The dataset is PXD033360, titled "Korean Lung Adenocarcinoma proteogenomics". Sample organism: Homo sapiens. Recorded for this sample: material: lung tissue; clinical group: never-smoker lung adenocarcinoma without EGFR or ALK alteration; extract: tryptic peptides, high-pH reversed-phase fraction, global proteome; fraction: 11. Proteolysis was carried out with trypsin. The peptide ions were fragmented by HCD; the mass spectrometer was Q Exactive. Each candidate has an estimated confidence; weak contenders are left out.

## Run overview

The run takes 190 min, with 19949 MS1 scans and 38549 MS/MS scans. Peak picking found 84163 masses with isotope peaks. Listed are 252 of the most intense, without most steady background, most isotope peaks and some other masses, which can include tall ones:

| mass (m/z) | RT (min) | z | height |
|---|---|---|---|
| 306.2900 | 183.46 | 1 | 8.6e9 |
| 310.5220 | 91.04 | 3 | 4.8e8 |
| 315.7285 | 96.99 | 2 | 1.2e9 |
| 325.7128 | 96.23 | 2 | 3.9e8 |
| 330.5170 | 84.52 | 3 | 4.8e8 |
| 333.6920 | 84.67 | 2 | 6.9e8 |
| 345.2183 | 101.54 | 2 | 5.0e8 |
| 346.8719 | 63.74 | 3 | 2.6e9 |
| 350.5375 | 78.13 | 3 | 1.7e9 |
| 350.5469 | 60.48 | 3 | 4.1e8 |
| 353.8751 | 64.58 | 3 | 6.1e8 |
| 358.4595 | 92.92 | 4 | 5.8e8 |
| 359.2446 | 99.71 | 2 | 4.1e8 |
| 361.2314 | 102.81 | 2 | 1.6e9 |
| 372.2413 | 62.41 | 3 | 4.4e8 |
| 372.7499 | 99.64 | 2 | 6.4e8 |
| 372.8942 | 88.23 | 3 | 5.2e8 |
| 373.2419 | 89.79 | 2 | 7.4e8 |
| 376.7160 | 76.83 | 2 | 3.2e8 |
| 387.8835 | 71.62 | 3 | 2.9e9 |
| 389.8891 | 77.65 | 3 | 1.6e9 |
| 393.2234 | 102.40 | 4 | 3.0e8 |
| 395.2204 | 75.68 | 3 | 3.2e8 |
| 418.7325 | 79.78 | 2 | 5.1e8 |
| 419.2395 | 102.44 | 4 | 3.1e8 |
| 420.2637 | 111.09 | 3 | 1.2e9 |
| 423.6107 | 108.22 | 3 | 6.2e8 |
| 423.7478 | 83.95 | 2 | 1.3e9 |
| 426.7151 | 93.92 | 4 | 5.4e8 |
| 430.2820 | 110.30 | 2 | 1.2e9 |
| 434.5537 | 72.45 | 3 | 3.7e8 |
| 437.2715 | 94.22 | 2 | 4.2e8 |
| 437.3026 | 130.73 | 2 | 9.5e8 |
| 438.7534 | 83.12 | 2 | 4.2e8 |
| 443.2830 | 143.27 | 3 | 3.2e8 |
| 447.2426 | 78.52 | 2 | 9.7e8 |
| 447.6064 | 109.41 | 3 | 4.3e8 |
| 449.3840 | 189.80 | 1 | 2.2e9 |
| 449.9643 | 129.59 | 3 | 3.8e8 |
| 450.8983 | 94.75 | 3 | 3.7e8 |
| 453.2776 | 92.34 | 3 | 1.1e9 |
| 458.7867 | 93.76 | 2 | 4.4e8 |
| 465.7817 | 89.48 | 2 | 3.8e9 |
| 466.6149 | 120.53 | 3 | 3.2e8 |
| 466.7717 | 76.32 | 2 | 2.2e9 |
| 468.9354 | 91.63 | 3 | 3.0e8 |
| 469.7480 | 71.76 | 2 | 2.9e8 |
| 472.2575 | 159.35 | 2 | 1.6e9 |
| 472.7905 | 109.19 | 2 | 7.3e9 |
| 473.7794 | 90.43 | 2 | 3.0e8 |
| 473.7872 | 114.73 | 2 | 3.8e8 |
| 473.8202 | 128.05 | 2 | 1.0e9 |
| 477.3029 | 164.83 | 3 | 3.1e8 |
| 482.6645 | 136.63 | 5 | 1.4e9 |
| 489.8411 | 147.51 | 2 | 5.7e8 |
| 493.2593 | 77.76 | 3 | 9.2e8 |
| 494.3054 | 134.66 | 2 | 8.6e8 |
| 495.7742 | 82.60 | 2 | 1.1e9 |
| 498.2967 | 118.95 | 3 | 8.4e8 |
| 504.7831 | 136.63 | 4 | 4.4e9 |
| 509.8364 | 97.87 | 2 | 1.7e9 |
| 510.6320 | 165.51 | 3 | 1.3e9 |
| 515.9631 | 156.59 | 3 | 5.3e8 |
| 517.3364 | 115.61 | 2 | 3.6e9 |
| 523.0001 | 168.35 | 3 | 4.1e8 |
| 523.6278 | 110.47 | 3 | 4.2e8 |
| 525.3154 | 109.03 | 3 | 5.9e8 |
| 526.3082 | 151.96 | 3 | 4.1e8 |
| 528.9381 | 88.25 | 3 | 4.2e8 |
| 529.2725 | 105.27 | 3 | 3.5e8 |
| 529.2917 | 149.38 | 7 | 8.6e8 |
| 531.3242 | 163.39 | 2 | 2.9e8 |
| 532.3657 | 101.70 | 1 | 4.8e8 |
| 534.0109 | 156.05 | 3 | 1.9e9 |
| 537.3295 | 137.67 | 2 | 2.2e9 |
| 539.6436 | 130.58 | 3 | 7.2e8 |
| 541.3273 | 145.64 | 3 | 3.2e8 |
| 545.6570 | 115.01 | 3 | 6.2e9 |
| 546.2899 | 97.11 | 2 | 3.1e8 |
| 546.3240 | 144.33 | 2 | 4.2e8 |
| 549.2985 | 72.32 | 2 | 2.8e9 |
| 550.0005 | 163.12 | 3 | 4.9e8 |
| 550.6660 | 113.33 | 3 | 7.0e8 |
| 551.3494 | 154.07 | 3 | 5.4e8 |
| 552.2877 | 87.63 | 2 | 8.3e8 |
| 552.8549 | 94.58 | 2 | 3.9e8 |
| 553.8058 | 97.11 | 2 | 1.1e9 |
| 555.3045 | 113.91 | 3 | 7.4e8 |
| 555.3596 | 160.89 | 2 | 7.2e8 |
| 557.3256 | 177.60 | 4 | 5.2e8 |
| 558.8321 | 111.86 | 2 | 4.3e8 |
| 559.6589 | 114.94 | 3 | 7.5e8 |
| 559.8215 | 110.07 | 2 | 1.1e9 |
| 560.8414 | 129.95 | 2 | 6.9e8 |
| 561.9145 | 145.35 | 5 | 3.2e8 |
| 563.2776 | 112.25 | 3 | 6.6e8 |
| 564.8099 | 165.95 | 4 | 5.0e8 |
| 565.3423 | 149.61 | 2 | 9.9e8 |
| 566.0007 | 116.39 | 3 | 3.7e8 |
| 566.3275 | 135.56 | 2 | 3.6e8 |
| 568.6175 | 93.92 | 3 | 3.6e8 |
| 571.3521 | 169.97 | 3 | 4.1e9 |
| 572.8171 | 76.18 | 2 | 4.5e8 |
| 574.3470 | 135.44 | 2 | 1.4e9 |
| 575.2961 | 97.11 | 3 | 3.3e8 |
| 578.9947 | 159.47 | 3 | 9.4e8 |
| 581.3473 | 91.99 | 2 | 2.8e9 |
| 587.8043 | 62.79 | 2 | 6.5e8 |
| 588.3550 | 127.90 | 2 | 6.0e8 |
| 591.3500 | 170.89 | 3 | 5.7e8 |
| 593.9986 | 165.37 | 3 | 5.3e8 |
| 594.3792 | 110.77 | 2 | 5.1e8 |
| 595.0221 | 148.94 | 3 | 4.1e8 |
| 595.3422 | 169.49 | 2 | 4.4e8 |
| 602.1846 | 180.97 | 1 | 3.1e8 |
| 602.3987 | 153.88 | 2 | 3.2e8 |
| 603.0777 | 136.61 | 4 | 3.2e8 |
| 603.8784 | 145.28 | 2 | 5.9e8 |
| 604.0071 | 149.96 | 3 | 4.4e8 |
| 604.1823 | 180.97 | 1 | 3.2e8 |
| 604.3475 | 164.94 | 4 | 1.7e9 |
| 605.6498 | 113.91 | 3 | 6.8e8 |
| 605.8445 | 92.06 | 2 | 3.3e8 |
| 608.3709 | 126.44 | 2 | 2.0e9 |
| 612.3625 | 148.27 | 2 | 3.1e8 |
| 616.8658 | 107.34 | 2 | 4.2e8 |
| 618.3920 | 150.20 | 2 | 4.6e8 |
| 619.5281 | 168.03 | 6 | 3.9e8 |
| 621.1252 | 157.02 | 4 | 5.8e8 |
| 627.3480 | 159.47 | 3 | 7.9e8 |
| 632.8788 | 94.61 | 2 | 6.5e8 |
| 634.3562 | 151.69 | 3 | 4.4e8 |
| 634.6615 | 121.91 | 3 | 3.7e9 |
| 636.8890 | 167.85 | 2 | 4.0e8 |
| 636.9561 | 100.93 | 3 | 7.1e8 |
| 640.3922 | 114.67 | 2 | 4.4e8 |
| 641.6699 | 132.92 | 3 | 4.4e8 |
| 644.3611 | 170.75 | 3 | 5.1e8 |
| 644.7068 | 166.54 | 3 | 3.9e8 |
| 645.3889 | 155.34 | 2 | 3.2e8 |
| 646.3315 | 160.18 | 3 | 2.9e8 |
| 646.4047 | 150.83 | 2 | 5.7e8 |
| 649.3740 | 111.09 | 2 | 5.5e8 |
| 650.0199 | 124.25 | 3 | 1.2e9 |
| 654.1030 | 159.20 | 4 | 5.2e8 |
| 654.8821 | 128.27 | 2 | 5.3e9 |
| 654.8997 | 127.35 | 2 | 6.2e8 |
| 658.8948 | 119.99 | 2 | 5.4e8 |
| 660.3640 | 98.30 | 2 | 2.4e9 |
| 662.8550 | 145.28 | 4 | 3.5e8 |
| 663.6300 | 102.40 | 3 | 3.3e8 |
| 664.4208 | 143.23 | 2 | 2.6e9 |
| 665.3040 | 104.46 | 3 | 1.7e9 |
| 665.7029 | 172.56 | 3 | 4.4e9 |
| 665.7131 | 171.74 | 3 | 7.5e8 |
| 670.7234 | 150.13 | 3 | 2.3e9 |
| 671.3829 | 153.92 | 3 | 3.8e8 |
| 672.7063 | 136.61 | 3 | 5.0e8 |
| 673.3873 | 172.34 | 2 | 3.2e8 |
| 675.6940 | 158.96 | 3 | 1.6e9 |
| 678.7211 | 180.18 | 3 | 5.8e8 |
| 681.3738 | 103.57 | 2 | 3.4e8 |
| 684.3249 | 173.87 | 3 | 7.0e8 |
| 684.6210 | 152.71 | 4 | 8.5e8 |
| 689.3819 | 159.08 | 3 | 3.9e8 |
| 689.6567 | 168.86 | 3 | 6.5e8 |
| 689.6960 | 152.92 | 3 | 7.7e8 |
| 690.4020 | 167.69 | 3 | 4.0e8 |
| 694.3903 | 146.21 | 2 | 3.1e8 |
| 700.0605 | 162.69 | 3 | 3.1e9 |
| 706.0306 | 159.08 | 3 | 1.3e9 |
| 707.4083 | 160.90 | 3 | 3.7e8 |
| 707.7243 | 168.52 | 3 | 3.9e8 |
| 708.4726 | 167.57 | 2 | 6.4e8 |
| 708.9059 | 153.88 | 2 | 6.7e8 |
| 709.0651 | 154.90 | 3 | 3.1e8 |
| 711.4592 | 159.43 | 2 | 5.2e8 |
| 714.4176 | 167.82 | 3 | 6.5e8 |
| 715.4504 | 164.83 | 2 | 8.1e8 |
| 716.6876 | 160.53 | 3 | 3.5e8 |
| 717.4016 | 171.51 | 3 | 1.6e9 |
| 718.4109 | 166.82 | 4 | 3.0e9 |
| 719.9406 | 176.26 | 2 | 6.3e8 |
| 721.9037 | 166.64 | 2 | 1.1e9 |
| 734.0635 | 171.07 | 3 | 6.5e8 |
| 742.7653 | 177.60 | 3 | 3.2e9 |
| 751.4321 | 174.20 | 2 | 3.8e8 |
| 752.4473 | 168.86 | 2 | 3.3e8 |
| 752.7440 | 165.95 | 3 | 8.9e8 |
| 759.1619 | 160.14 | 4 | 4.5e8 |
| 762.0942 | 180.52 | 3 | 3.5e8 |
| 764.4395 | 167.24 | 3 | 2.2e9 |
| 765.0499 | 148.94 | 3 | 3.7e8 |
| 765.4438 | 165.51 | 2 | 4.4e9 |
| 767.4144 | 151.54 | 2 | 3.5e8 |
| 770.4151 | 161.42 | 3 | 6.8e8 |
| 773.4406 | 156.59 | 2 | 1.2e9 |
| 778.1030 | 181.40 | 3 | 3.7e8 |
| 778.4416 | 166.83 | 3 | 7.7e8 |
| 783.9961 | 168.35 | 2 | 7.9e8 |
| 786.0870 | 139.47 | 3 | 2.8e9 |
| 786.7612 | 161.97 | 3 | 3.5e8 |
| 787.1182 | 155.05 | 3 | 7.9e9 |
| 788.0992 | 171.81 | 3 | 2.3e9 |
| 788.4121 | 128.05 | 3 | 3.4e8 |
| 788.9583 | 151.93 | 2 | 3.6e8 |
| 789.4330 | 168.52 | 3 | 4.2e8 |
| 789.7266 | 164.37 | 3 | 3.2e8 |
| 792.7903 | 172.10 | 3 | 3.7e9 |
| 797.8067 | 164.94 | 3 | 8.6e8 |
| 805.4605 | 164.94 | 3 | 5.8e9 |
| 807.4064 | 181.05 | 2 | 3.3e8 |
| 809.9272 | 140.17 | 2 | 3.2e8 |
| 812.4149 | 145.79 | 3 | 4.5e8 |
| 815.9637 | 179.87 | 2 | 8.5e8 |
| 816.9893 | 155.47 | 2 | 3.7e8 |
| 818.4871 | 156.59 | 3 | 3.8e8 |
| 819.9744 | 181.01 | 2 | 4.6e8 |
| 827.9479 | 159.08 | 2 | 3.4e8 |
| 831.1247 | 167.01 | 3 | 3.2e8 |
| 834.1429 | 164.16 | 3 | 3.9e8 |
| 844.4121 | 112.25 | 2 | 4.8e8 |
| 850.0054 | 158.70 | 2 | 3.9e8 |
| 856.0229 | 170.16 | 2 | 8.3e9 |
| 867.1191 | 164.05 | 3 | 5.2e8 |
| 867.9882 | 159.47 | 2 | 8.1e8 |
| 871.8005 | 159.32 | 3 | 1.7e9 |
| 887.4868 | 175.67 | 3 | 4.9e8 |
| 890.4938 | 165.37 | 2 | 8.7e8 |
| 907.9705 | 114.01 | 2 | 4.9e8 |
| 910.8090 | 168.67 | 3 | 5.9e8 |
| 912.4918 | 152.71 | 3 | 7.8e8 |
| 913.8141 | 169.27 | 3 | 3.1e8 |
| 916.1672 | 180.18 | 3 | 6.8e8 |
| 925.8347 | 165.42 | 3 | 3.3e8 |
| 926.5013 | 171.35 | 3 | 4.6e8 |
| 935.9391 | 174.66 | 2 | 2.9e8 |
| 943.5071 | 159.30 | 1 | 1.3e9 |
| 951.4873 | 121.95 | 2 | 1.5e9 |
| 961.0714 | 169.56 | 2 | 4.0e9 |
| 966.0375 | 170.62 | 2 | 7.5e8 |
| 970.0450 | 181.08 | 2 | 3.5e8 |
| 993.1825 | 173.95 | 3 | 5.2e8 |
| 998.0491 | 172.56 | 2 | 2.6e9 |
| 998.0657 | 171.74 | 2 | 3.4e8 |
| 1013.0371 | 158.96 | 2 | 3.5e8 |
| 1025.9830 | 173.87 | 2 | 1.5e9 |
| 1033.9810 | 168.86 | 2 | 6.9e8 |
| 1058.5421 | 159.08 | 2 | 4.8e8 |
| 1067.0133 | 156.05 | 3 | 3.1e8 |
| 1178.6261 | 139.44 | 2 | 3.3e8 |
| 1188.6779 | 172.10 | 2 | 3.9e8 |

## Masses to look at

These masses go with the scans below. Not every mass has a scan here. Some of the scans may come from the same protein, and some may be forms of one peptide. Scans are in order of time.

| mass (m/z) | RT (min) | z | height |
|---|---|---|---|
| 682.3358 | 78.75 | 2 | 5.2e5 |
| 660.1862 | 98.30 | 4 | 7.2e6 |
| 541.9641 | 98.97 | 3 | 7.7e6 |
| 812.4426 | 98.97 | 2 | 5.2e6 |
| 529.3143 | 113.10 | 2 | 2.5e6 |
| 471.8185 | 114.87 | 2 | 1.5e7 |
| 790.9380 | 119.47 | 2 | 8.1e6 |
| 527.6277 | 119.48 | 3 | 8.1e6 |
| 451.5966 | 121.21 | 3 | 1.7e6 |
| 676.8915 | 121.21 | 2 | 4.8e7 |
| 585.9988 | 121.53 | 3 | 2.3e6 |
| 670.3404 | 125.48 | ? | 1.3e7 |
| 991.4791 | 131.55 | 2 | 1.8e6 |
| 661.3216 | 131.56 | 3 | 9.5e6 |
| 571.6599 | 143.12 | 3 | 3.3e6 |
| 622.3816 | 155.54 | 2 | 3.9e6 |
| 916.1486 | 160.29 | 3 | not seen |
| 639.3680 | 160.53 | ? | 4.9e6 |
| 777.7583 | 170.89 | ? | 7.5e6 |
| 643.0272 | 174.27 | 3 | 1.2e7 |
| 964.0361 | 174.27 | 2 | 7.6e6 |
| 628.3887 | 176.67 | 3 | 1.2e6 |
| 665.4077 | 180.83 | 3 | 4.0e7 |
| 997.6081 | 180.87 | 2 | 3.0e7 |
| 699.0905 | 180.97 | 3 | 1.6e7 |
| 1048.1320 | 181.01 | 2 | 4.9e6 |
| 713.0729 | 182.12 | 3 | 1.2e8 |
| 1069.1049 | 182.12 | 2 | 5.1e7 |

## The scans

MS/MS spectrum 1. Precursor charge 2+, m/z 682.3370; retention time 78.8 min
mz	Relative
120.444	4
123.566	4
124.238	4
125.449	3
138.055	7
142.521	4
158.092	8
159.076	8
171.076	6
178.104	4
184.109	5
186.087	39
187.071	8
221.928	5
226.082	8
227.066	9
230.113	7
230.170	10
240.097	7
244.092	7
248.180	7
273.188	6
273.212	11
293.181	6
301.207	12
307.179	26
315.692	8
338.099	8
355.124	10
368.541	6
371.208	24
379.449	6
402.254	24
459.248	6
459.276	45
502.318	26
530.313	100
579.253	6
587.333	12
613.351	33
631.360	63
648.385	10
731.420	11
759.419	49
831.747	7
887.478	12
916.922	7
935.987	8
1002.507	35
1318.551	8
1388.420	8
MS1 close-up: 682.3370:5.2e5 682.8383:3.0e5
Sequence: (tmt)-ATGATQQDANAS
Match confidence: almost certain
Protein: Nucleolar and coiled-body phosphoprotein 1 (NOLC1, Q14978)
Ions assigned:
301.207  b1
402.254  b2
459.276  b3
530.313  b4
631.360  b5
759.419  b6
887.478  b7
1002.507  b8
159.076  y2-18
613.351  b5-18
273.212  a1
502.318  a4
731.420  a6
158.092  int(AN-28)
186.087  int(AN)
187.071  int(DA)
230.113  int(TQ)
244.092  int(QD)
230.170  tag ion

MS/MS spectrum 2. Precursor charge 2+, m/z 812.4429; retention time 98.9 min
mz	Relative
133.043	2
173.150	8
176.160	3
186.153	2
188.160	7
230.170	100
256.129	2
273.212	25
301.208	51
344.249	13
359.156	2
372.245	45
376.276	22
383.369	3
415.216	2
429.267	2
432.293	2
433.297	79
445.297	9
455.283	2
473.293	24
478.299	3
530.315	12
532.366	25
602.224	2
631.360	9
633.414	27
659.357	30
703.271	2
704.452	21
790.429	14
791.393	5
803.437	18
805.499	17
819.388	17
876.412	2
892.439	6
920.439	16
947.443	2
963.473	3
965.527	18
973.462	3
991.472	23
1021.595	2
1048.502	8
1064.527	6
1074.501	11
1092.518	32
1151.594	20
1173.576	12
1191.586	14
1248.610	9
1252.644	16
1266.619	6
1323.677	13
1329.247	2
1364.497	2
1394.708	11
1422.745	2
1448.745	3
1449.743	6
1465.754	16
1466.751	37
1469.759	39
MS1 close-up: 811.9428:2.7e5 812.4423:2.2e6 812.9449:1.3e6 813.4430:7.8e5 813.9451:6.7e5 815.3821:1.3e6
Sequence: (tmt)-AATGEC(cam)TATVGK(tmt)
Match confidence: almost certain
Protein: Kininogen-1 (KNG1, P01042)
Ions assigned:
376.276  y1
433.297  y2
532.366  y3
633.414  y4
704.452  y5
805.499  y6
965.527  y7
1151.594  y9
1252.644  y10
1323.677  y11
301.208  b1
372.245  b2
473.293  b3
530.315  b4
659.357  b5
819.388  b6
920.439  b7
991.472  b8
1092.518  b9
1191.586  b10
1248.610  b11
455.283  b3-18
973.462  b8-18
1074.501  b9-18
1173.576  b10-18
273.212  a1
344.249  a2
445.297  a3
631.360  a5
791.393  a6
892.439  a7
963.473  a8
1064.527  a9
803.437  precursor-18^2+
359.156  int(ATGE)
133.043  immonium C(cam)
230.170  tag ion

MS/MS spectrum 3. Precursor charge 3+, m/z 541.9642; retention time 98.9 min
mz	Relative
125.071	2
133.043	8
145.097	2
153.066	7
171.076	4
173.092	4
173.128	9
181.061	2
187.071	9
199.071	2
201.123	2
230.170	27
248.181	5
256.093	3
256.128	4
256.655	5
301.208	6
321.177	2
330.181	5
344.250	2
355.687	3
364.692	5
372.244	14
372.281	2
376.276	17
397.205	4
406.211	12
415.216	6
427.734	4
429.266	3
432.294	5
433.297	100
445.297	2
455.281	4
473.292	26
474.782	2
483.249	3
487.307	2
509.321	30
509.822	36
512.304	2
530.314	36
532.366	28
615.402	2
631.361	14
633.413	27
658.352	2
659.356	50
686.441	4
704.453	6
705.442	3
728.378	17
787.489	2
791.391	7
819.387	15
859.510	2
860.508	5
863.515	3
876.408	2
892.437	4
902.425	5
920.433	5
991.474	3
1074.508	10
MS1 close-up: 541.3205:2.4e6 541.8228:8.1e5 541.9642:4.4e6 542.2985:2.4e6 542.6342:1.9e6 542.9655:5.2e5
The same neutral mass as scan 2, at another charge and at about the same time. Recurring here: scan 2's b6, b7, b8, y1, y2, y3, y4 and y5.
Sequence: (tmt)-AATGEC(cam)TATVGK(tmt)
Match confidence: almost certain
Protein: Kininogen-1 (KNG1, P01042)
Ions assigned:
376.276  y1
433.297  y2
532.366  y3
633.413  y4
704.453  y5
301.208  b1
372.244  b2
473.292  b3
530.314  b4
659.356  b5
819.387  b6
920.433  b7
991.474  b8
615.402  y4-18
686.441  y5-18
787.489  y6-18
455.281  b3-18
512.304  b4-18
902.425  b7-18
1074.508  b9-18
344.250  a2
445.297  a3
631.361  a5
791.391  a6
892.437  a7
145.097  int(AT-28)
173.092  int(AT)
173.128  int(TV-28)
187.071  int(GE)
201.123  int(TV)
133.043  immonium C(cam)
230.170  tag ion

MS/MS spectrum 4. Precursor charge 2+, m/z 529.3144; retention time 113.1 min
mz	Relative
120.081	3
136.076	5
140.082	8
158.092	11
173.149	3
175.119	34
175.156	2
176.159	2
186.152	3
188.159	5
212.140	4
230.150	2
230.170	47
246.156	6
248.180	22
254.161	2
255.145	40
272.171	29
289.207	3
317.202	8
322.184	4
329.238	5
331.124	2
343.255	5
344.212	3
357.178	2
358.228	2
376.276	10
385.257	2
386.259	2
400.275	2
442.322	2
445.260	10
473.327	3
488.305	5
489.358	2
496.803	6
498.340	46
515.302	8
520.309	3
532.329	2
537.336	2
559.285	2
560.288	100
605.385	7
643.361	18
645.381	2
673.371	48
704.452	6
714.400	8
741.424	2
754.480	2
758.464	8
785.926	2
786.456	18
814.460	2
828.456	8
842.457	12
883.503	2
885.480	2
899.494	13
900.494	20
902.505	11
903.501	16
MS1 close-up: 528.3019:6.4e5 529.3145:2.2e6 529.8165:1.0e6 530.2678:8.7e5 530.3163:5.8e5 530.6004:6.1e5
Sequence: (tmt)-SQDLIPR
Match confidence: almost certain
Protein: AP-5 complex subunit zeta-1 (AP5Z1, O43299)
Ions assigned:
175.119  y1
272.171  y2
385.257  y3
498.340  y4
741.424  y6
317.202  b1
445.260  b2
560.288  b3
673.371  b4
786.456  b5
883.503  b6
158.092  y1-17
254.161  y2-18
255.145  y2-17
289.207  a1
645.381  a4
758.464  a5
520.309  precursor-18^2+
357.178  int(QDL)
230.170  tag ion

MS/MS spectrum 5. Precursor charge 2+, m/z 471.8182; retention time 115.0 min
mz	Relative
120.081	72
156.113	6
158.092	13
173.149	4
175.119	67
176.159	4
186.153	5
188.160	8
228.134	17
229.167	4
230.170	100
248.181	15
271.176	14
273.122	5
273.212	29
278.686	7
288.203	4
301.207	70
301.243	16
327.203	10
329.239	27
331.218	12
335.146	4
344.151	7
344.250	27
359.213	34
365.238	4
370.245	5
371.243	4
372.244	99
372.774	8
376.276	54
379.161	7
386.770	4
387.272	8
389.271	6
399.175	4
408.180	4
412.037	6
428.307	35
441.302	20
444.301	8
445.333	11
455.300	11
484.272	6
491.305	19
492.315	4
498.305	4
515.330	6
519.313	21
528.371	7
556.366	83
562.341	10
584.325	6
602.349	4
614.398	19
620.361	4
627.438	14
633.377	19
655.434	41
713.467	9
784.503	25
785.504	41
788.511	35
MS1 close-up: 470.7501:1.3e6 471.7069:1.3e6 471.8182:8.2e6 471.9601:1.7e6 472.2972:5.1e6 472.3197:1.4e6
Sequence: (tmt)-AALAVIR
Match confidence: about even
Protein: Isoform 2 of Hydroxysteroid 11-beta-dehydrogenase 1-like protein (HSD11B1L, Q7Z5J1-2) (or a close relative), if the peptide is right
Ions assigned:
175.119  y1
288.203  y2
387.272  y3
301.207  b1
372.244  b2
556.366  b4
655.434  b5
158.092  y1-17
271.176  y2-17
370.245  y3-17
273.212  a1
344.250  a2
528.371  a4
627.438  a5
230.170  tag ion

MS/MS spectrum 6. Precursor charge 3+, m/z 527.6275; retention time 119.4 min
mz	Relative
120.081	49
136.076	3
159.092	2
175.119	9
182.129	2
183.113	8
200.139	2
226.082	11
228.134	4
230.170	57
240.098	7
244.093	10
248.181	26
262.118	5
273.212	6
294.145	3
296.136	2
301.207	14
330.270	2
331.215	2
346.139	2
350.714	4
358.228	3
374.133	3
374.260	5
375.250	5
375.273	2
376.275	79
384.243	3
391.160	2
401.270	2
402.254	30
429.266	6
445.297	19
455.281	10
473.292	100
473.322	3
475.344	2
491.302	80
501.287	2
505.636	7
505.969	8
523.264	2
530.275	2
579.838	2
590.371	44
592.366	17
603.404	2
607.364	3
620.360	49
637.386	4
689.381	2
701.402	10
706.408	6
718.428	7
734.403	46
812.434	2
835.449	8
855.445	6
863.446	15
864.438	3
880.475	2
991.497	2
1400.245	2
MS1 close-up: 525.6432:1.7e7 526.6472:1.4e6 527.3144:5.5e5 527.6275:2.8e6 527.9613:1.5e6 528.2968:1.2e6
Sequence: (tmt)-ATAFNEQVDK(tmt)
Match confidence: almost certain
Protein: Replication protein A 70 kDa DNA-binding subunit (RPA1, P27694)
Ions assigned:
376.275  y1
491.302  y2
590.371  y3
718.428  y4
301.207  b1
402.254  b2
473.292  b3
620.360  b4
734.403  b5
863.446  b6
991.497  b7
701.402  y4-17
350.714  y4-18^2+
384.243  b2-18
455.281  b3-18
273.212  a1
374.260  a2
445.297  a3
592.366  a4
706.408  a5
835.449  a6
200.139  int(QV-28)
226.082  int(NE-18)
228.134  int(QV)
244.093  int(NE)
262.118  int(FN)
391.160  int(FNE)
120.081  immonium F
230.170  tag ion

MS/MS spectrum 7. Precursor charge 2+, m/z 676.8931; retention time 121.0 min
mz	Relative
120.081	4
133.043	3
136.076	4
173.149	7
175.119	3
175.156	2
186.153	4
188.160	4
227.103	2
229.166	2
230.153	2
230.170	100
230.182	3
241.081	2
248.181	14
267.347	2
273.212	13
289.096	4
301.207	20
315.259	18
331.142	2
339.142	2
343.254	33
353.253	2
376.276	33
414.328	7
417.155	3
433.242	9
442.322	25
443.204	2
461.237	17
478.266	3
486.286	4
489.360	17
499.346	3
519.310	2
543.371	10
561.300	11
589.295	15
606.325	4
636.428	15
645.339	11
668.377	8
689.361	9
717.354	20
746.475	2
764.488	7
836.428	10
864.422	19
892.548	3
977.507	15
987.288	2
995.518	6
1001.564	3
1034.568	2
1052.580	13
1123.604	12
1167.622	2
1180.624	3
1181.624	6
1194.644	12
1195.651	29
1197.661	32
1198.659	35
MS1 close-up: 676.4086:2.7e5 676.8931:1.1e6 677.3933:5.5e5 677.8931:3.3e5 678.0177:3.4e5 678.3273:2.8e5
Sequence: (tmt)-AC(cam)QQFLK(tmt)
Match confidence: almost certain
Protein: C-X-C motif chemokine 17 (CXCL17, Q6UXB2)
Ions assigned:
376.276  y1
489.360  y2
636.428  y3
764.488  y4
892.548  y5
1052.580  y6
301.207  b1
461.237  b2
589.295  b3
717.354  b4
864.422  b5
977.507  b6
746.475  y4-18
273.212  a1
433.242  a2
561.300  a3
689.361  a4
836.428  a5
668.377  precursor-17^2+
417.155  int(C(cam)QQ)
120.081  immonium F
133.043  immonium C(cam)
230.170  tag ion

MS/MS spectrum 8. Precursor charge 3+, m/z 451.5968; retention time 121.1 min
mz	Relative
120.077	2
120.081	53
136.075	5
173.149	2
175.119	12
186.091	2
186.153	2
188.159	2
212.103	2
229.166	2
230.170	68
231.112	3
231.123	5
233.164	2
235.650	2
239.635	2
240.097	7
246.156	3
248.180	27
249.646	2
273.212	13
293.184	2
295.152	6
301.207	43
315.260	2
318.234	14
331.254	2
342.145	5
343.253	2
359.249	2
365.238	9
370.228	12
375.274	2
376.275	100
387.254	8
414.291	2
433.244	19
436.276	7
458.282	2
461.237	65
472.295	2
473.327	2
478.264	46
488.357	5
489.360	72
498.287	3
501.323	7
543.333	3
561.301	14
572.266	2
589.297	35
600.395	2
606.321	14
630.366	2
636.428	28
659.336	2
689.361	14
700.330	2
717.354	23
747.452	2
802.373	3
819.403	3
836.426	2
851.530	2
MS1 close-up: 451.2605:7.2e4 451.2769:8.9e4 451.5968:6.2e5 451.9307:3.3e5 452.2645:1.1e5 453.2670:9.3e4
Same neutral mass as scan 7, in a different charge state and at about the same time. Recurring here: that scan's b1, b2, b3, b4, y1, y2 and y3.
Sequence: (tmt)-AC(cam)QQFLK(tmt)
Match confidence: almost certain
Protein: C-X-C motif chemokine 17 (CXCL17, Q6UXB2)
Ions assigned:
376.275  y1
489.360  y2
636.428  y3
301.207  b1
461.237  b2
589.297  b3
717.354  b4
359.249  y1-17
572.266  b3-17
700.330  b4-17
273.212  a1
433.244  a2
561.301  a3
689.361  a4
120.081  immonium F
230.170  tag ion

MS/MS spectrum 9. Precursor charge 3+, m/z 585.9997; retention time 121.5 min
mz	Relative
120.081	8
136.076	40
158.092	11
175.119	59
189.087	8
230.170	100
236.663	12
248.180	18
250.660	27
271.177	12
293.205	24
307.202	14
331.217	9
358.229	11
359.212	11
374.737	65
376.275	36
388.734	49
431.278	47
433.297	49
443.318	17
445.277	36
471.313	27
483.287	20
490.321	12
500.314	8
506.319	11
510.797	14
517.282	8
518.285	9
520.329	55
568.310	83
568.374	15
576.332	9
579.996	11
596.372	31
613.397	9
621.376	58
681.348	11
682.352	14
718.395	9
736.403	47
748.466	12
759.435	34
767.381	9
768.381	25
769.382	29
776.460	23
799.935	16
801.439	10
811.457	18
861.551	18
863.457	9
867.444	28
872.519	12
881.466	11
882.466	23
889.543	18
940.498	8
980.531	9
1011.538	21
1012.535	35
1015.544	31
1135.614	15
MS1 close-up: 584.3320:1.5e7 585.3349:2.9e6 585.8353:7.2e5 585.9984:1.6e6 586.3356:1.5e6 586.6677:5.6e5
Sequence: (tmt)-RNIYLMDTSGK(tmt)
Match confidence: almost certain
Protein: Replication protein A 70 kDa DNA-binding subunit (RPA1, P27694)
Ions assigned:
376.275  y1
433.297  y2
520.329  y3
621.376  y4
736.403  y5
867.444  y6
980.531  y7
500.314  b2
250.660  b2^2+
613.397  b3
307.202  b3^2+
776.460  b4
388.734  b4^2+
889.543  b5
445.277  b5^2+
510.797  b6^2+
1135.614  b7
568.310  b7^2+
718.395  y5-18
483.287  b2-17
596.372  b3-17
759.435  b4-17
872.519  b5-17
682.352  b10-17^2+
748.466  a4
861.551  a5
579.996  precursor-18^3+
189.087  int(TS)
136.076  immonium Y
230.170  tag ion

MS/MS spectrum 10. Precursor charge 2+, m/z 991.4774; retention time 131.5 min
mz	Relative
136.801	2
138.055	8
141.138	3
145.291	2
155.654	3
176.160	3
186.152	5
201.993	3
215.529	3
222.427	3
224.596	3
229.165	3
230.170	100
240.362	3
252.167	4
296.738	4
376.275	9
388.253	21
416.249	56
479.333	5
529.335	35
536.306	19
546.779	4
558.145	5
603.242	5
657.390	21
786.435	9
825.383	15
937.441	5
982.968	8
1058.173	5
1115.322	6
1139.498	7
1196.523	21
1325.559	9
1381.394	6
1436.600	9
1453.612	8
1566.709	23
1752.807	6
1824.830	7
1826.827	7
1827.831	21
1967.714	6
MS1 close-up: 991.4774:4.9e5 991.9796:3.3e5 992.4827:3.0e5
Sequence: (tmt)-WLQEGGQEC(cam)EC(cam)K(tmt)
Match confidence: almost certain
Protein: C-X-C motif chemokine 17 (CXCL17, Q6UXB2)
Ions assigned:
376.275  y1
536.306  y2
825.383  y4
1139.498  y7
1196.523  y8
1325.559  y9
1453.612  y10
1566.709  y11
416.249  b1
529.335  b2
657.390  b3
786.435  b4
1436.600  y10-17
388.253  a1
982.968  precursor-17^2+
230.170  tag ion

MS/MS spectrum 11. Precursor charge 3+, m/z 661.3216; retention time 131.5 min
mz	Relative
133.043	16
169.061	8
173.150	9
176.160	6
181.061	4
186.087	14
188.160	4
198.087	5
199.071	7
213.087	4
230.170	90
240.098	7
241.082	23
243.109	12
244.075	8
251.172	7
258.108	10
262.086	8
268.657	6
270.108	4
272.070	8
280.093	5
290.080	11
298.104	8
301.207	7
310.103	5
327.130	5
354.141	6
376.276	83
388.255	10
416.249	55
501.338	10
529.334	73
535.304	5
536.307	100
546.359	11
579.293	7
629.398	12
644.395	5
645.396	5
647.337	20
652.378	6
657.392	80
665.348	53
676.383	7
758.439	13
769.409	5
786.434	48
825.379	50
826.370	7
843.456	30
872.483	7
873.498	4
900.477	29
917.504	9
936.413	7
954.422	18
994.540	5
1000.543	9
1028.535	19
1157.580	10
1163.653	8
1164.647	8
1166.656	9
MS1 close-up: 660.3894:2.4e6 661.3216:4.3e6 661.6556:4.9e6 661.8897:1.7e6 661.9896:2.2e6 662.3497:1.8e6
Same neutral mass as scan 10, in a different charge state and at about the same time. The peaks in common include that scan's b1, b2, b3, b4, y1, y2 and y4.
Sequence: (tmt)-WLQEGGQEC(cam)EC(cam)K(tmt)
Match confidence: almost certain
Protein: C-X-C motif chemokine 17 (CXCL17, Q6UXB2)
Ions assigned:
376.276  y1
536.307  y2
268.657  y2^2+
665.348  y3
825.379  y4
954.422  y5
416.249  b1
529.334  b2
657.392  b3
786.434  b4
843.456  b5
900.477  b6
1028.535  b7
1157.580  b8
647.337  y3-18
936.413  y5-18
769.409  b4-17
388.255  a1
501.338  a2
629.398  a3
758.439  a4
872.483  a6
1000.543  a7
186.087  int(GQ)
240.098  int(QE-18)
243.109  int(GGQ)
258.108  int(QE)
262.086  int(EC(cam)-28)
272.070  int(EC(cam)-18)
290.080  int(EC(cam))
133.043  immonium C(cam)
230.170  tag ion

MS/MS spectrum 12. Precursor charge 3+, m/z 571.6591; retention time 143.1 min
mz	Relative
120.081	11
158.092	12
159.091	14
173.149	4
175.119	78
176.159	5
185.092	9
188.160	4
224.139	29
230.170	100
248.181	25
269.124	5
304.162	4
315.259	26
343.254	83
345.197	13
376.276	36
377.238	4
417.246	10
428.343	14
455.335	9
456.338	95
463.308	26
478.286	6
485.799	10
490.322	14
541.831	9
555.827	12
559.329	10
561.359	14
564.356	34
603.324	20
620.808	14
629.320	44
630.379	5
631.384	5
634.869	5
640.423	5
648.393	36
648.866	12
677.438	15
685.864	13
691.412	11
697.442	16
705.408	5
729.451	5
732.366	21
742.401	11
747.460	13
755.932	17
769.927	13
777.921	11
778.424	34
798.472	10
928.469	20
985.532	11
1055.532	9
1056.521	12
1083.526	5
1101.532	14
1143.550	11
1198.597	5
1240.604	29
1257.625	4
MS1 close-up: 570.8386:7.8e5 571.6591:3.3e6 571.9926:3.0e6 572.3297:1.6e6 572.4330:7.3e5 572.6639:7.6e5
Sequence: (tmt)-LIPSGAGREWLER
Match confidence: almost certain
Protein: Prenylated Rab acceptor protein 1 (RABAC1, Q9UI14)
Ions assigned:
175.119  y1
304.162  y2
417.246  y3
603.324  y4
732.366  y5
1257.625  y11
629.320  y11^2+
685.864  y12^2+
343.254  b1
456.338  b2
640.423  b4
697.442  b5
555.827  b9^2+
648.866  b10^2+
705.408  b11^2+
769.927  b12^2+
158.092  y1-17
928.469  y7-17
1055.532  y9-18
1056.521  y9-17
1143.550  y10-17
1240.604  y11-17
620.808  y11-17^2+
315.259  a1
428.343  a2
185.092  int(PS)
159.091  immonium W
230.170  tag ion

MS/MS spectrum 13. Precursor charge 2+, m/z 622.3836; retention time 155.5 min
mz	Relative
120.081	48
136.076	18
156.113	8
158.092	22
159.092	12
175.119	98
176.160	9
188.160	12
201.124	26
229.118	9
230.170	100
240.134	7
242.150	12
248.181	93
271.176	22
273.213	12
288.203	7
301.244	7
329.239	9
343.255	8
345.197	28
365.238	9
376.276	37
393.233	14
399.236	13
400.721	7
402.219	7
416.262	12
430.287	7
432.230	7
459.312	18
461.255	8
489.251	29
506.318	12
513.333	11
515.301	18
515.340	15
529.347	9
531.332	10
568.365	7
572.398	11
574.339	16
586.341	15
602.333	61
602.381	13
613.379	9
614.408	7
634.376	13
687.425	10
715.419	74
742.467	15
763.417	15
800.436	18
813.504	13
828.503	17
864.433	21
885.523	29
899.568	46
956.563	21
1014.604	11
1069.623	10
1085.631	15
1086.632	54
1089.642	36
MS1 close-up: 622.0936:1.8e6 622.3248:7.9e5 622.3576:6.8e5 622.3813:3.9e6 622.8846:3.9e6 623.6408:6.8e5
Sequence: (tmt)-DGSLLIGALR
Match confidence: almost certain
Protein: Rho GTPase-activating protein 42 (ARHGAP42, A6NI28)
Ions assigned:
175.119  y1
288.203  y2
416.262  y4
529.347  y5
899.568  y9
345.197  b1
402.219  b2
489.251  b3
602.333  b4
715.419  b5
828.503  b6
885.523  b7
956.563  b8
158.092  y1-17
271.176  y2-17
399.236  y4-17
461.255  a3
574.339  a4
687.425  a5
613.379  precursor-18^2+
242.150  int(IGA)
230.170  tag ion

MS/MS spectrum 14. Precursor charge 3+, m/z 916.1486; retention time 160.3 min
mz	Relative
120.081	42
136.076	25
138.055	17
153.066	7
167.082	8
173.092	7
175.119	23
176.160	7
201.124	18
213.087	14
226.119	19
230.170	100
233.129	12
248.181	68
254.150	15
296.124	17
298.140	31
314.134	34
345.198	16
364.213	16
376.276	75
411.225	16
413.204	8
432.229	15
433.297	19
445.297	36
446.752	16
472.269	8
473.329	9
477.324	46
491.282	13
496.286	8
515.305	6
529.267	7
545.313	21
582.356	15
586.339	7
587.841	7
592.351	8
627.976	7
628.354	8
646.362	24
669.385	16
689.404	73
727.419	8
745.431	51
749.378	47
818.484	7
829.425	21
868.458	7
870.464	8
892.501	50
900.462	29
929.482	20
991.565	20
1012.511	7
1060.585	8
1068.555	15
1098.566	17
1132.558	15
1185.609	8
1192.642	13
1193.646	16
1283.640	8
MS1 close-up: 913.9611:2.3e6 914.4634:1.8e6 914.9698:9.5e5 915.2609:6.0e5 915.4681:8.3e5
Sequence: (tmt)-DSITVFVSNLPYSM(ox)QEPDTK(tmt) selected as M+1
Match confidence: highly likely
Protein: Spliceosome associated factor 3, U4/U6 recycling protein (SART3, Q15020)
Ions assigned:
376.276  y1
477.324  y2
592.351  y3
689.404  y4
345.198  b1
432.229  b2
545.313  b3
646.362  b4
745.431  b5
892.501  b6
991.565  b7
1192.642  b9
929.482  y6-17
628.354  b4-18
727.419  b5-18
1060.585  b8-18
296.124  int(PDT-18)
314.134  int(PDT)
120.081  immonium F
136.076  immonium Y
230.170  tag ion
1193.646  b9 M+1

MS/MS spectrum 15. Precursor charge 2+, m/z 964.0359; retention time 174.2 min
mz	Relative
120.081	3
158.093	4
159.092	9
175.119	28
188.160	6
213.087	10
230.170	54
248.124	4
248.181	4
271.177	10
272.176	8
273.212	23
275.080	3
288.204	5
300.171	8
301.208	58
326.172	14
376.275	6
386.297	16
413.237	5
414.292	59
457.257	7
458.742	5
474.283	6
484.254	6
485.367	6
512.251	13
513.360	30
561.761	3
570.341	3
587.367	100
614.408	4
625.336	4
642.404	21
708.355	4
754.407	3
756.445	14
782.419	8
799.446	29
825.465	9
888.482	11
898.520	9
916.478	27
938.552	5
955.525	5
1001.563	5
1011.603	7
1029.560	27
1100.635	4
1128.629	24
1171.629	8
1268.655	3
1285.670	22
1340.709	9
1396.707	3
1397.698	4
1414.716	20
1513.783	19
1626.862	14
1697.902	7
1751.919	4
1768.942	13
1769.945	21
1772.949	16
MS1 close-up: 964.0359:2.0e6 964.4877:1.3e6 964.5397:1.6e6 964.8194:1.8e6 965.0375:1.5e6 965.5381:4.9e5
Sequence: (tmt)-ALVENC(cam)LVPDLWIR
Match confidence: almost certain
Protein: Spliceosome associated factor 3, U4/U6 recycling protein (SART3, Q15020)
Ions assigned:
175.119  y1
288.204  y2
474.283  y3
587.367  y4
799.446  y6
898.520  y7
1011.603  y8
1171.629  y9
1285.670  y10
1414.716  y11
1513.783  y12
1626.862  y13
301.208  b1
414.292  b2
513.360  b3
642.404  b4
756.445  b5
916.478  b6
1029.560  b7
1128.629  b8
1340.709  b10
158.093  y1-17
271.177  y2-17
457.257  y3-17
570.341  y4-17
782.419  y6-17
1268.655  y10-17
1396.707  y11-18
1397.698  y11-17
273.212  a1
386.297  a2
485.367  a3
614.408  a4
888.482  a6
1001.563  a7
1100.635  a8
955.525  precursor-17^2+
213.087  int(PD)
272.176  int(LW-28)
275.080  int(NC(cam))
300.171  int(LW)
326.172  int(PDL)
512.251  int(PDLW)
625.336  int(PDLWI)
159.092  immonium W
230.170  tag ion

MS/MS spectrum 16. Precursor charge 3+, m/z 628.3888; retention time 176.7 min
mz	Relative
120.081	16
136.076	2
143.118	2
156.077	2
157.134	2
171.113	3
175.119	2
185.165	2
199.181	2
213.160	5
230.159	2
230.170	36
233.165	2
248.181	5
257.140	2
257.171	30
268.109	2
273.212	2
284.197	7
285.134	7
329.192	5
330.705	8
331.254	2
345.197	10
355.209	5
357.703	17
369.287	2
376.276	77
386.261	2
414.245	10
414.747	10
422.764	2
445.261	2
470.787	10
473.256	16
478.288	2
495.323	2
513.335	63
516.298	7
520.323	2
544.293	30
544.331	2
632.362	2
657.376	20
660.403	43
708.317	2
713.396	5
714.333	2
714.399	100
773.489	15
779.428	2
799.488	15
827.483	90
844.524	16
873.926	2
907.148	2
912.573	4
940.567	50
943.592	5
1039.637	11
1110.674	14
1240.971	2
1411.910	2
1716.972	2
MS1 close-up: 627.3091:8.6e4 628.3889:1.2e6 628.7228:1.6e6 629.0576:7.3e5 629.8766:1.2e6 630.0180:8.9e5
Sequence: (tmt)-DQAIGLLVAIFHK(tmt)
Match confidence: almost certain
Protein: Protein S100-A6 (S100A6, P06703)
Ions assigned:
376.276  y1
513.335  y2
257.171  y2^2+
660.403  y3
330.705  y3^2+
773.489  y4
844.524  y5
422.764  y5^2+
943.592  y6
345.197  b1
473.256  b2
544.293  b3
657.376  b4
714.399  b5
827.483  b6
940.567  b7
1039.637  b8
1110.674  b9
495.323  y2-18
520.323  y7-17^2+
445.261  a2
516.298  a3
799.488  a6
912.573  a7
143.118  int(IG-28)
171.113  int(IG)
185.165  int(LV-28)
213.160  int(LV)
257.140  int(FH-28)
284.197  int(IGL)
285.134  int(FH)
120.081  immonium F
230.170  tag ion

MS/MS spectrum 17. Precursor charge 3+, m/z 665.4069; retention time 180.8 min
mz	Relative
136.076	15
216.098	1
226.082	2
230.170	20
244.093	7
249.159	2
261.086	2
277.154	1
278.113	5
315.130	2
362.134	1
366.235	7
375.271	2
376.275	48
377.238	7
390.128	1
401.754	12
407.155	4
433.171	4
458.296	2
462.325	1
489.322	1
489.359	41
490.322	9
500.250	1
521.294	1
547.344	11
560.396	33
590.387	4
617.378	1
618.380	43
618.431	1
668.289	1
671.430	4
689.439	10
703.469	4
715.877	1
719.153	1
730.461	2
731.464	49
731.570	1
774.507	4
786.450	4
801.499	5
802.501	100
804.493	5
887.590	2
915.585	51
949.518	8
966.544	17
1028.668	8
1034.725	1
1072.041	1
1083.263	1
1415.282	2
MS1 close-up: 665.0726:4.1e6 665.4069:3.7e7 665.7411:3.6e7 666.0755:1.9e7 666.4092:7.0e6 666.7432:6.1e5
Sequence: (tmt)-FLGALALIYNEALK(tmt)
Match confidence: almost certain
Protein: Protein S100-A6 (S100A6, P06703)
Ions assigned:
376.275  y1
489.359  y2
560.396  y3
689.439  y4
966.544  y6
377.238  b1
490.322  b2
547.344  b3
618.380  b4
731.464  b5
802.501  b6
915.585  b7
1028.668  b8
671.430  y4-18
786.450  y5-17
949.518  y6-17
462.325  a2
590.387  a4
703.469  a5
774.507  a6
887.590  a7
216.098  int(NE-28)
226.082  int(NE-18)
244.093  int(NE)
249.159  int(IY-28)
277.154  int(IY)
278.113  int(YN)
315.130  int(NEA)
407.155  int(YNE)
136.076  immonium Y
230.170  tag ion

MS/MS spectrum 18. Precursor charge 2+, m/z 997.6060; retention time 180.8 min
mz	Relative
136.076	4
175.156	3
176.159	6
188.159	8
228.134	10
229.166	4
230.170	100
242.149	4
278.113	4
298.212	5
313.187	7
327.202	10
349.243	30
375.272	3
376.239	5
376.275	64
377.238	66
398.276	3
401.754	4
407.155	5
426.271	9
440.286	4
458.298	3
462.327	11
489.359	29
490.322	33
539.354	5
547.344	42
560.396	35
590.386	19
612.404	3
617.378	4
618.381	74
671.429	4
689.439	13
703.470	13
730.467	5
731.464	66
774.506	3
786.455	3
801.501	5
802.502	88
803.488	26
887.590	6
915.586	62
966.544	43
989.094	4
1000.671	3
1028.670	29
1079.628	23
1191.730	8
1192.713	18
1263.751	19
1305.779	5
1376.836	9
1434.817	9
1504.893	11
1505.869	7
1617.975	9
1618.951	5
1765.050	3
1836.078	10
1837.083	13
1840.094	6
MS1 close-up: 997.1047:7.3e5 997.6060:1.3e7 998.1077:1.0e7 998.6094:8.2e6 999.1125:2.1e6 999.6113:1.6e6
The same neutral mass as scan 17, in a different charge state and at about the same time. The peaks in common include that scan's b6, b7, b8, y1, y2, y3, y4 and y6.
Sequence: (tmt)-FLGALALIYNEALK(tmt)
Match confidence: almost certain
Protein: Protein S100-A6 (S100A6, P06703)
Ions assigned:
376.275  y1
489.359  y2
560.396  y3
689.439  y4
803.488  y5
966.544  y6
1079.628  y7
1192.713  y8
1263.751  y9
1376.836  y10
1504.893  y12
1617.975  y13
377.238  b1
490.322  b2
547.344  b3
618.381  b4
731.464  b5
802.502  b6
915.586  b7
1028.670  b8
1191.730  b9
1305.779  b10
1434.817  b11
1618.951  b13
671.429  y4-18
786.455  y5-17
349.243  a1
462.327  a2
590.386  a4
703.470  a5
774.506  a6
887.590  a7
1000.671  a8
989.094  precursor-17^2+
242.149  int(LGA)
278.113  int(YN)
298.212  int(LAL)
313.187  int(GALA)
407.155  int(YNE)
136.076  immonium Y
230.170  tag ion

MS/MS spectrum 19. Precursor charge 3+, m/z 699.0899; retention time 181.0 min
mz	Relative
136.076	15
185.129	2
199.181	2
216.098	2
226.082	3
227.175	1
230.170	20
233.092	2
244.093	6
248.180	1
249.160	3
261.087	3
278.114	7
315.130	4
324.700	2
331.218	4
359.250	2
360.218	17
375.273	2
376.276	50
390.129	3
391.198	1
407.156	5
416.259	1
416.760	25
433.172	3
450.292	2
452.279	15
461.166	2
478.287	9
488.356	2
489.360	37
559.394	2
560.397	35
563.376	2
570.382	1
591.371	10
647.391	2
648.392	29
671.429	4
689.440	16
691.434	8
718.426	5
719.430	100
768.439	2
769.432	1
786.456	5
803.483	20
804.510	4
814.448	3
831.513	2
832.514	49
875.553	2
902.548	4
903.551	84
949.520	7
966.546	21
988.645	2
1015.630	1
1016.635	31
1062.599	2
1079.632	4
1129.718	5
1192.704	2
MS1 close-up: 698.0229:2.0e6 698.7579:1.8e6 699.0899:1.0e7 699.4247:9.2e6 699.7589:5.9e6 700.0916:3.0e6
Against scan 17, this peptide measures about 101.05 Da heavier. The peaks in common include that scan's y1, y2, y3, y4 and y6. Shifted by that mass: that scan's b1 to 478.287 (b2 here), b2 to 591.371 (b3 here), b3 to 648.392 (b4 here), b4 to 719.430 (b5 here), b5 to 832.514 (b6 here).
Sequence: (tmt)-TFLGALALIYNEALK(tmt)
Match confidence: almost certain
Protein: Protein S100-A6 (S100A6, P06703)
Ions assigned:
376.276  y1
489.360  y2
560.397  y3
689.440  y4
803.483  y5
966.546  y6
1079.632  y7
1192.704  y8
331.218  b1
478.287  b2
591.371  b3
648.392  b4
719.430  b5
832.514  b6
903.551  b7
1016.635  b8
1129.718  b9
359.250  y1-17
671.429  y4-18
786.456  y5-17
949.520  y6-17
1062.599  y7-17
450.292  a2
563.376  a3
691.434  a5
875.553  a7
988.645  a8
185.129  int(AL)
199.181  int(LI-28)
216.098  int(NE-28)
226.082  int(NE-18)
227.175  int(LI)
244.093  int(NE)
278.114  int(YN)
315.130  int(NEA)
391.198  int(IYN)
407.156  int(YNE)
136.076  immonium Y
230.170  tag ion

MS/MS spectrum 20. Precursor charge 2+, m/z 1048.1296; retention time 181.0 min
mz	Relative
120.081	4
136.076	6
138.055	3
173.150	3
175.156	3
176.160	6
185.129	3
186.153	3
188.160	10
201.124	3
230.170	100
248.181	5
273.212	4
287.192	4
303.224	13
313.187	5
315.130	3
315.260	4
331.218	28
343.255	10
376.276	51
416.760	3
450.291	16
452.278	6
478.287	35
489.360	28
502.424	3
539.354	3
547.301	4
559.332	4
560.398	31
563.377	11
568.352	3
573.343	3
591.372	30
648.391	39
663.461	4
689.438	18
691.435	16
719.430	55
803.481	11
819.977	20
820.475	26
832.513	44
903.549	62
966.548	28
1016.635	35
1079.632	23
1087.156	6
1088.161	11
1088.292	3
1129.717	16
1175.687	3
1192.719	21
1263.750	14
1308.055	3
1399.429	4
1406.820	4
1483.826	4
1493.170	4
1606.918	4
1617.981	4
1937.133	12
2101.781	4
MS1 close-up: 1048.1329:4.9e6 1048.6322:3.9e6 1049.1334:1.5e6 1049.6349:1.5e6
Same neutral mass as scan 19, at another charge and at about the same time. Shared peaks include that scan's y1, y2, y3, y4, y5, y6, y7 and y8.
Sequence: (tmt)-TFLGALALIYNEALK(tmt)
Match confidence: almost certain
Protein: Protein S100-A6 (S100A6, P06703)
Ions assigned:
376.276  y1
489.360  y2
560.398  y3
689.438  y4
803.481  y5
966.548  y6
1079.632  y7
1192.719  y8
1263.750  y9
1617.981  y13
331.218  b1
478.287  b2
591.372  b3
648.391  b4
719.430  b5
832.513  b6
903.549  b7
1016.635  b8
1129.717  b9
1406.820  b11
1606.918  b13
1175.687  y8-17
303.224  a1
450.291  a2
563.377  a3
691.435  a5
185.129  int(AL)
313.187  int(GALA)
315.130  int(NEA)
120.081  immonium F
136.076  immonium Y
230.170  tag ion

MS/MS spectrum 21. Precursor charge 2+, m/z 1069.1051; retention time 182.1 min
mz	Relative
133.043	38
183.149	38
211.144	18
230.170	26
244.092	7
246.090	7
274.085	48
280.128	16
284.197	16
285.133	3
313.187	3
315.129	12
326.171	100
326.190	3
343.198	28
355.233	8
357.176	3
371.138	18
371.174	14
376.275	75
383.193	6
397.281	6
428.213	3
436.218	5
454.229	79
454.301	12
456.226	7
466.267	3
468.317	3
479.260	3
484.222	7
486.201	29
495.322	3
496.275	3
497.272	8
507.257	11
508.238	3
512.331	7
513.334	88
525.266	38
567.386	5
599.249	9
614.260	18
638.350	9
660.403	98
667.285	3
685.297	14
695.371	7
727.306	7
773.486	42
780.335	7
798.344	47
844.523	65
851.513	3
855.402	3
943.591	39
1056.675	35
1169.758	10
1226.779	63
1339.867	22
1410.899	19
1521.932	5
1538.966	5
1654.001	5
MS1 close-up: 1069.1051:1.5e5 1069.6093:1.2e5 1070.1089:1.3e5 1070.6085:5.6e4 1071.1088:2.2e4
Compared with scan 16, this peptide measures about 254.05 Da heavier. Recurring here: that scan's y1, y2, y3, y4, y5 and y6. Shifted by that mass: that scan's b1 to 599.249 (b5 here), b2 to 727.306 (b6 here), b3 to 798.344 (b7 here).
Sequence: (ac)-AC(cam)PLDQAIGLLVAIFHK(tmt)
Match confidence: almost certain
Protein: Protein S100-A6 (S100A6, P06703)
Ions assigned:
376.275  y1
513.334  y2
660.403  y3
773.486  y4
844.523  y5
943.591  y6
1056.675  y7
1169.758  y8
1226.779  y9
1339.867  y10
1410.899  y11
1538.966  y12
274.085  b2
371.138  b3
484.222  b4
599.249  b5
727.306  b6
798.344  b7
495.322  y2-18
1521.932  y12-17
780.335  b7-18
246.090  a2
456.226  a4
183.149  int(PL-28)
211.144  int(PL)
244.092  int(DQ)
284.197  int(IGL)
285.133  int(FH)
313.187  int(QAI)
315.129  int(DQA)
326.171  int(PLD)
355.233  int(AIGL)
357.176  int(LDQ)
371.174  int(C(cam)PL)
397.281  int(IGLL)
428.213  int(LDQA)
454.229  int(PLDQ)
486.201  int(C(cam)PLD)
525.266  int(PLDQA)
638.350  int(PLDQAI)
133.043  immonium C(cam)
230.170  tag ion

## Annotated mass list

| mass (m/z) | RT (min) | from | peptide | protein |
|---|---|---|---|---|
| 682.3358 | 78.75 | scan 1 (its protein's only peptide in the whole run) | (tmt)-ATGATQQDANAS | NOLC1 (rests on one peptide) |
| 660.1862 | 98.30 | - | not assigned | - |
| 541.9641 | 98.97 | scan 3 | (tmt)-AATGEC(cam)TATVGK(tmt) | KNG1 |
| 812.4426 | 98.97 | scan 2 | (tmt)-AATGEC(cam)TATVGK(tmt) | KNG1 |
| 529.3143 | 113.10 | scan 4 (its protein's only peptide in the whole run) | (tmt)-SQDLIPR | AP5Z1 (rests on one peptide) |
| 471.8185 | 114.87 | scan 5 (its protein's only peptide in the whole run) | (tmt)-AALAVIR (uncertain) | HSD11B1L (or a close relative), if the peptide is right (rests on one peptide) |
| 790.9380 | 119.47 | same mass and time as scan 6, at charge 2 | (tmt)-ATAFNEQVDK(tmt) | RPA1 |
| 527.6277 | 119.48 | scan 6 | (tmt)-ATAFNEQVDK(tmt) | RPA1 |
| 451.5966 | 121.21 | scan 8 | (tmt)-AC(cam)QQFLK(tmt) | CXCL17 |
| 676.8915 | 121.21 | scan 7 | (tmt)-AC(cam)QQFLK(tmt) | CXCL17 |
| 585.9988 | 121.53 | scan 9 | (tmt)-RNIYLMDTSGK(tmt) | RPA1 |
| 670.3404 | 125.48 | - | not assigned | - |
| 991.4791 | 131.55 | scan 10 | (tmt)-WLQEGGQEC(cam)EC(cam)K(tmt) | CXCL17 |
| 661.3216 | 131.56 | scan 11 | (tmt)-WLQEGGQEC(cam)EC(cam)K(tmt) | CXCL17 |
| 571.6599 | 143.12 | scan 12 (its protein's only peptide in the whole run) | (tmt)-LIPSGAGREWLER | RABAC1 (rests on one peptide) |
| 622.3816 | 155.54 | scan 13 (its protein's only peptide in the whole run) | (tmt)-DGSLLIGALR | ARHGAP42 (rests on one peptide) |
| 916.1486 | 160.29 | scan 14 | (tmt)-DSITVFVSNLPYSM(ox)QEPDTK(tmt) selected as M+1 | SART3 |
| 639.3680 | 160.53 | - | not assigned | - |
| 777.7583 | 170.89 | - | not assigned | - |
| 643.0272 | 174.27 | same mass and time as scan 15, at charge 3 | (tmt)-ALVENC(cam)LVPDLWIR | SART3 |
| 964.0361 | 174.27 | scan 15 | (tmt)-ALVENC(cam)LVPDLWIR | SART3 |
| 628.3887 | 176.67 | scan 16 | (tmt)-DQAIGLLVAIFHK(tmt) | S100A6 |
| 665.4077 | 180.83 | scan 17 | (tmt)-FLGALALIYNEALK(tmt) | S100A6 |
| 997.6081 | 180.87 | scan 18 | (tmt)-FLGALALIYNEALK(tmt) | S100A6 |
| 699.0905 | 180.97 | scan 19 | (tmt)-TFLGALALIYNEALK(tmt) | S100A6 |
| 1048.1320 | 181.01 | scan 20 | (tmt)-TFLGALALIYNEALK(tmt) | S100A6 |
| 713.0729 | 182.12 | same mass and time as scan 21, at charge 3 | (ac)-AC(cam)PLDQAIGLLVAIFHK(tmt) | S100A6 |
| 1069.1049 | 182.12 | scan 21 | (ac)-AC(cam)PLDQAIGLLVAIFHK(tmt) | S100A6 |

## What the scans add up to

- Scans 6 and 9: 2 peptides of Replication protein A 70 kDa DNA-binding subunit (RPA1, P27694). These scans cover residues 235-244 and 344-354 of its 616 residues.
- Scans 7, 8, 10 and 11: 2 peptides of C-X-C motif chemokine 17 (CXCL17, Q6UXB2). These scans cover residues 42-53 and 102-108 of its 119 residues.
- Scans 14 and 15: 2 peptides of Spliceosome associated factor 3, U4/U6 recycling protein (SART3, Q15020). These scans cover residues 336-349 and 702-721 of its 963 residues.
- Scans 16, 17, 18, 19, 20 and 21: 4 peptides of Protein S100-A6 (S100A6, P06703). These scans cover residues 2-18 and 75-89 of its 90 residues.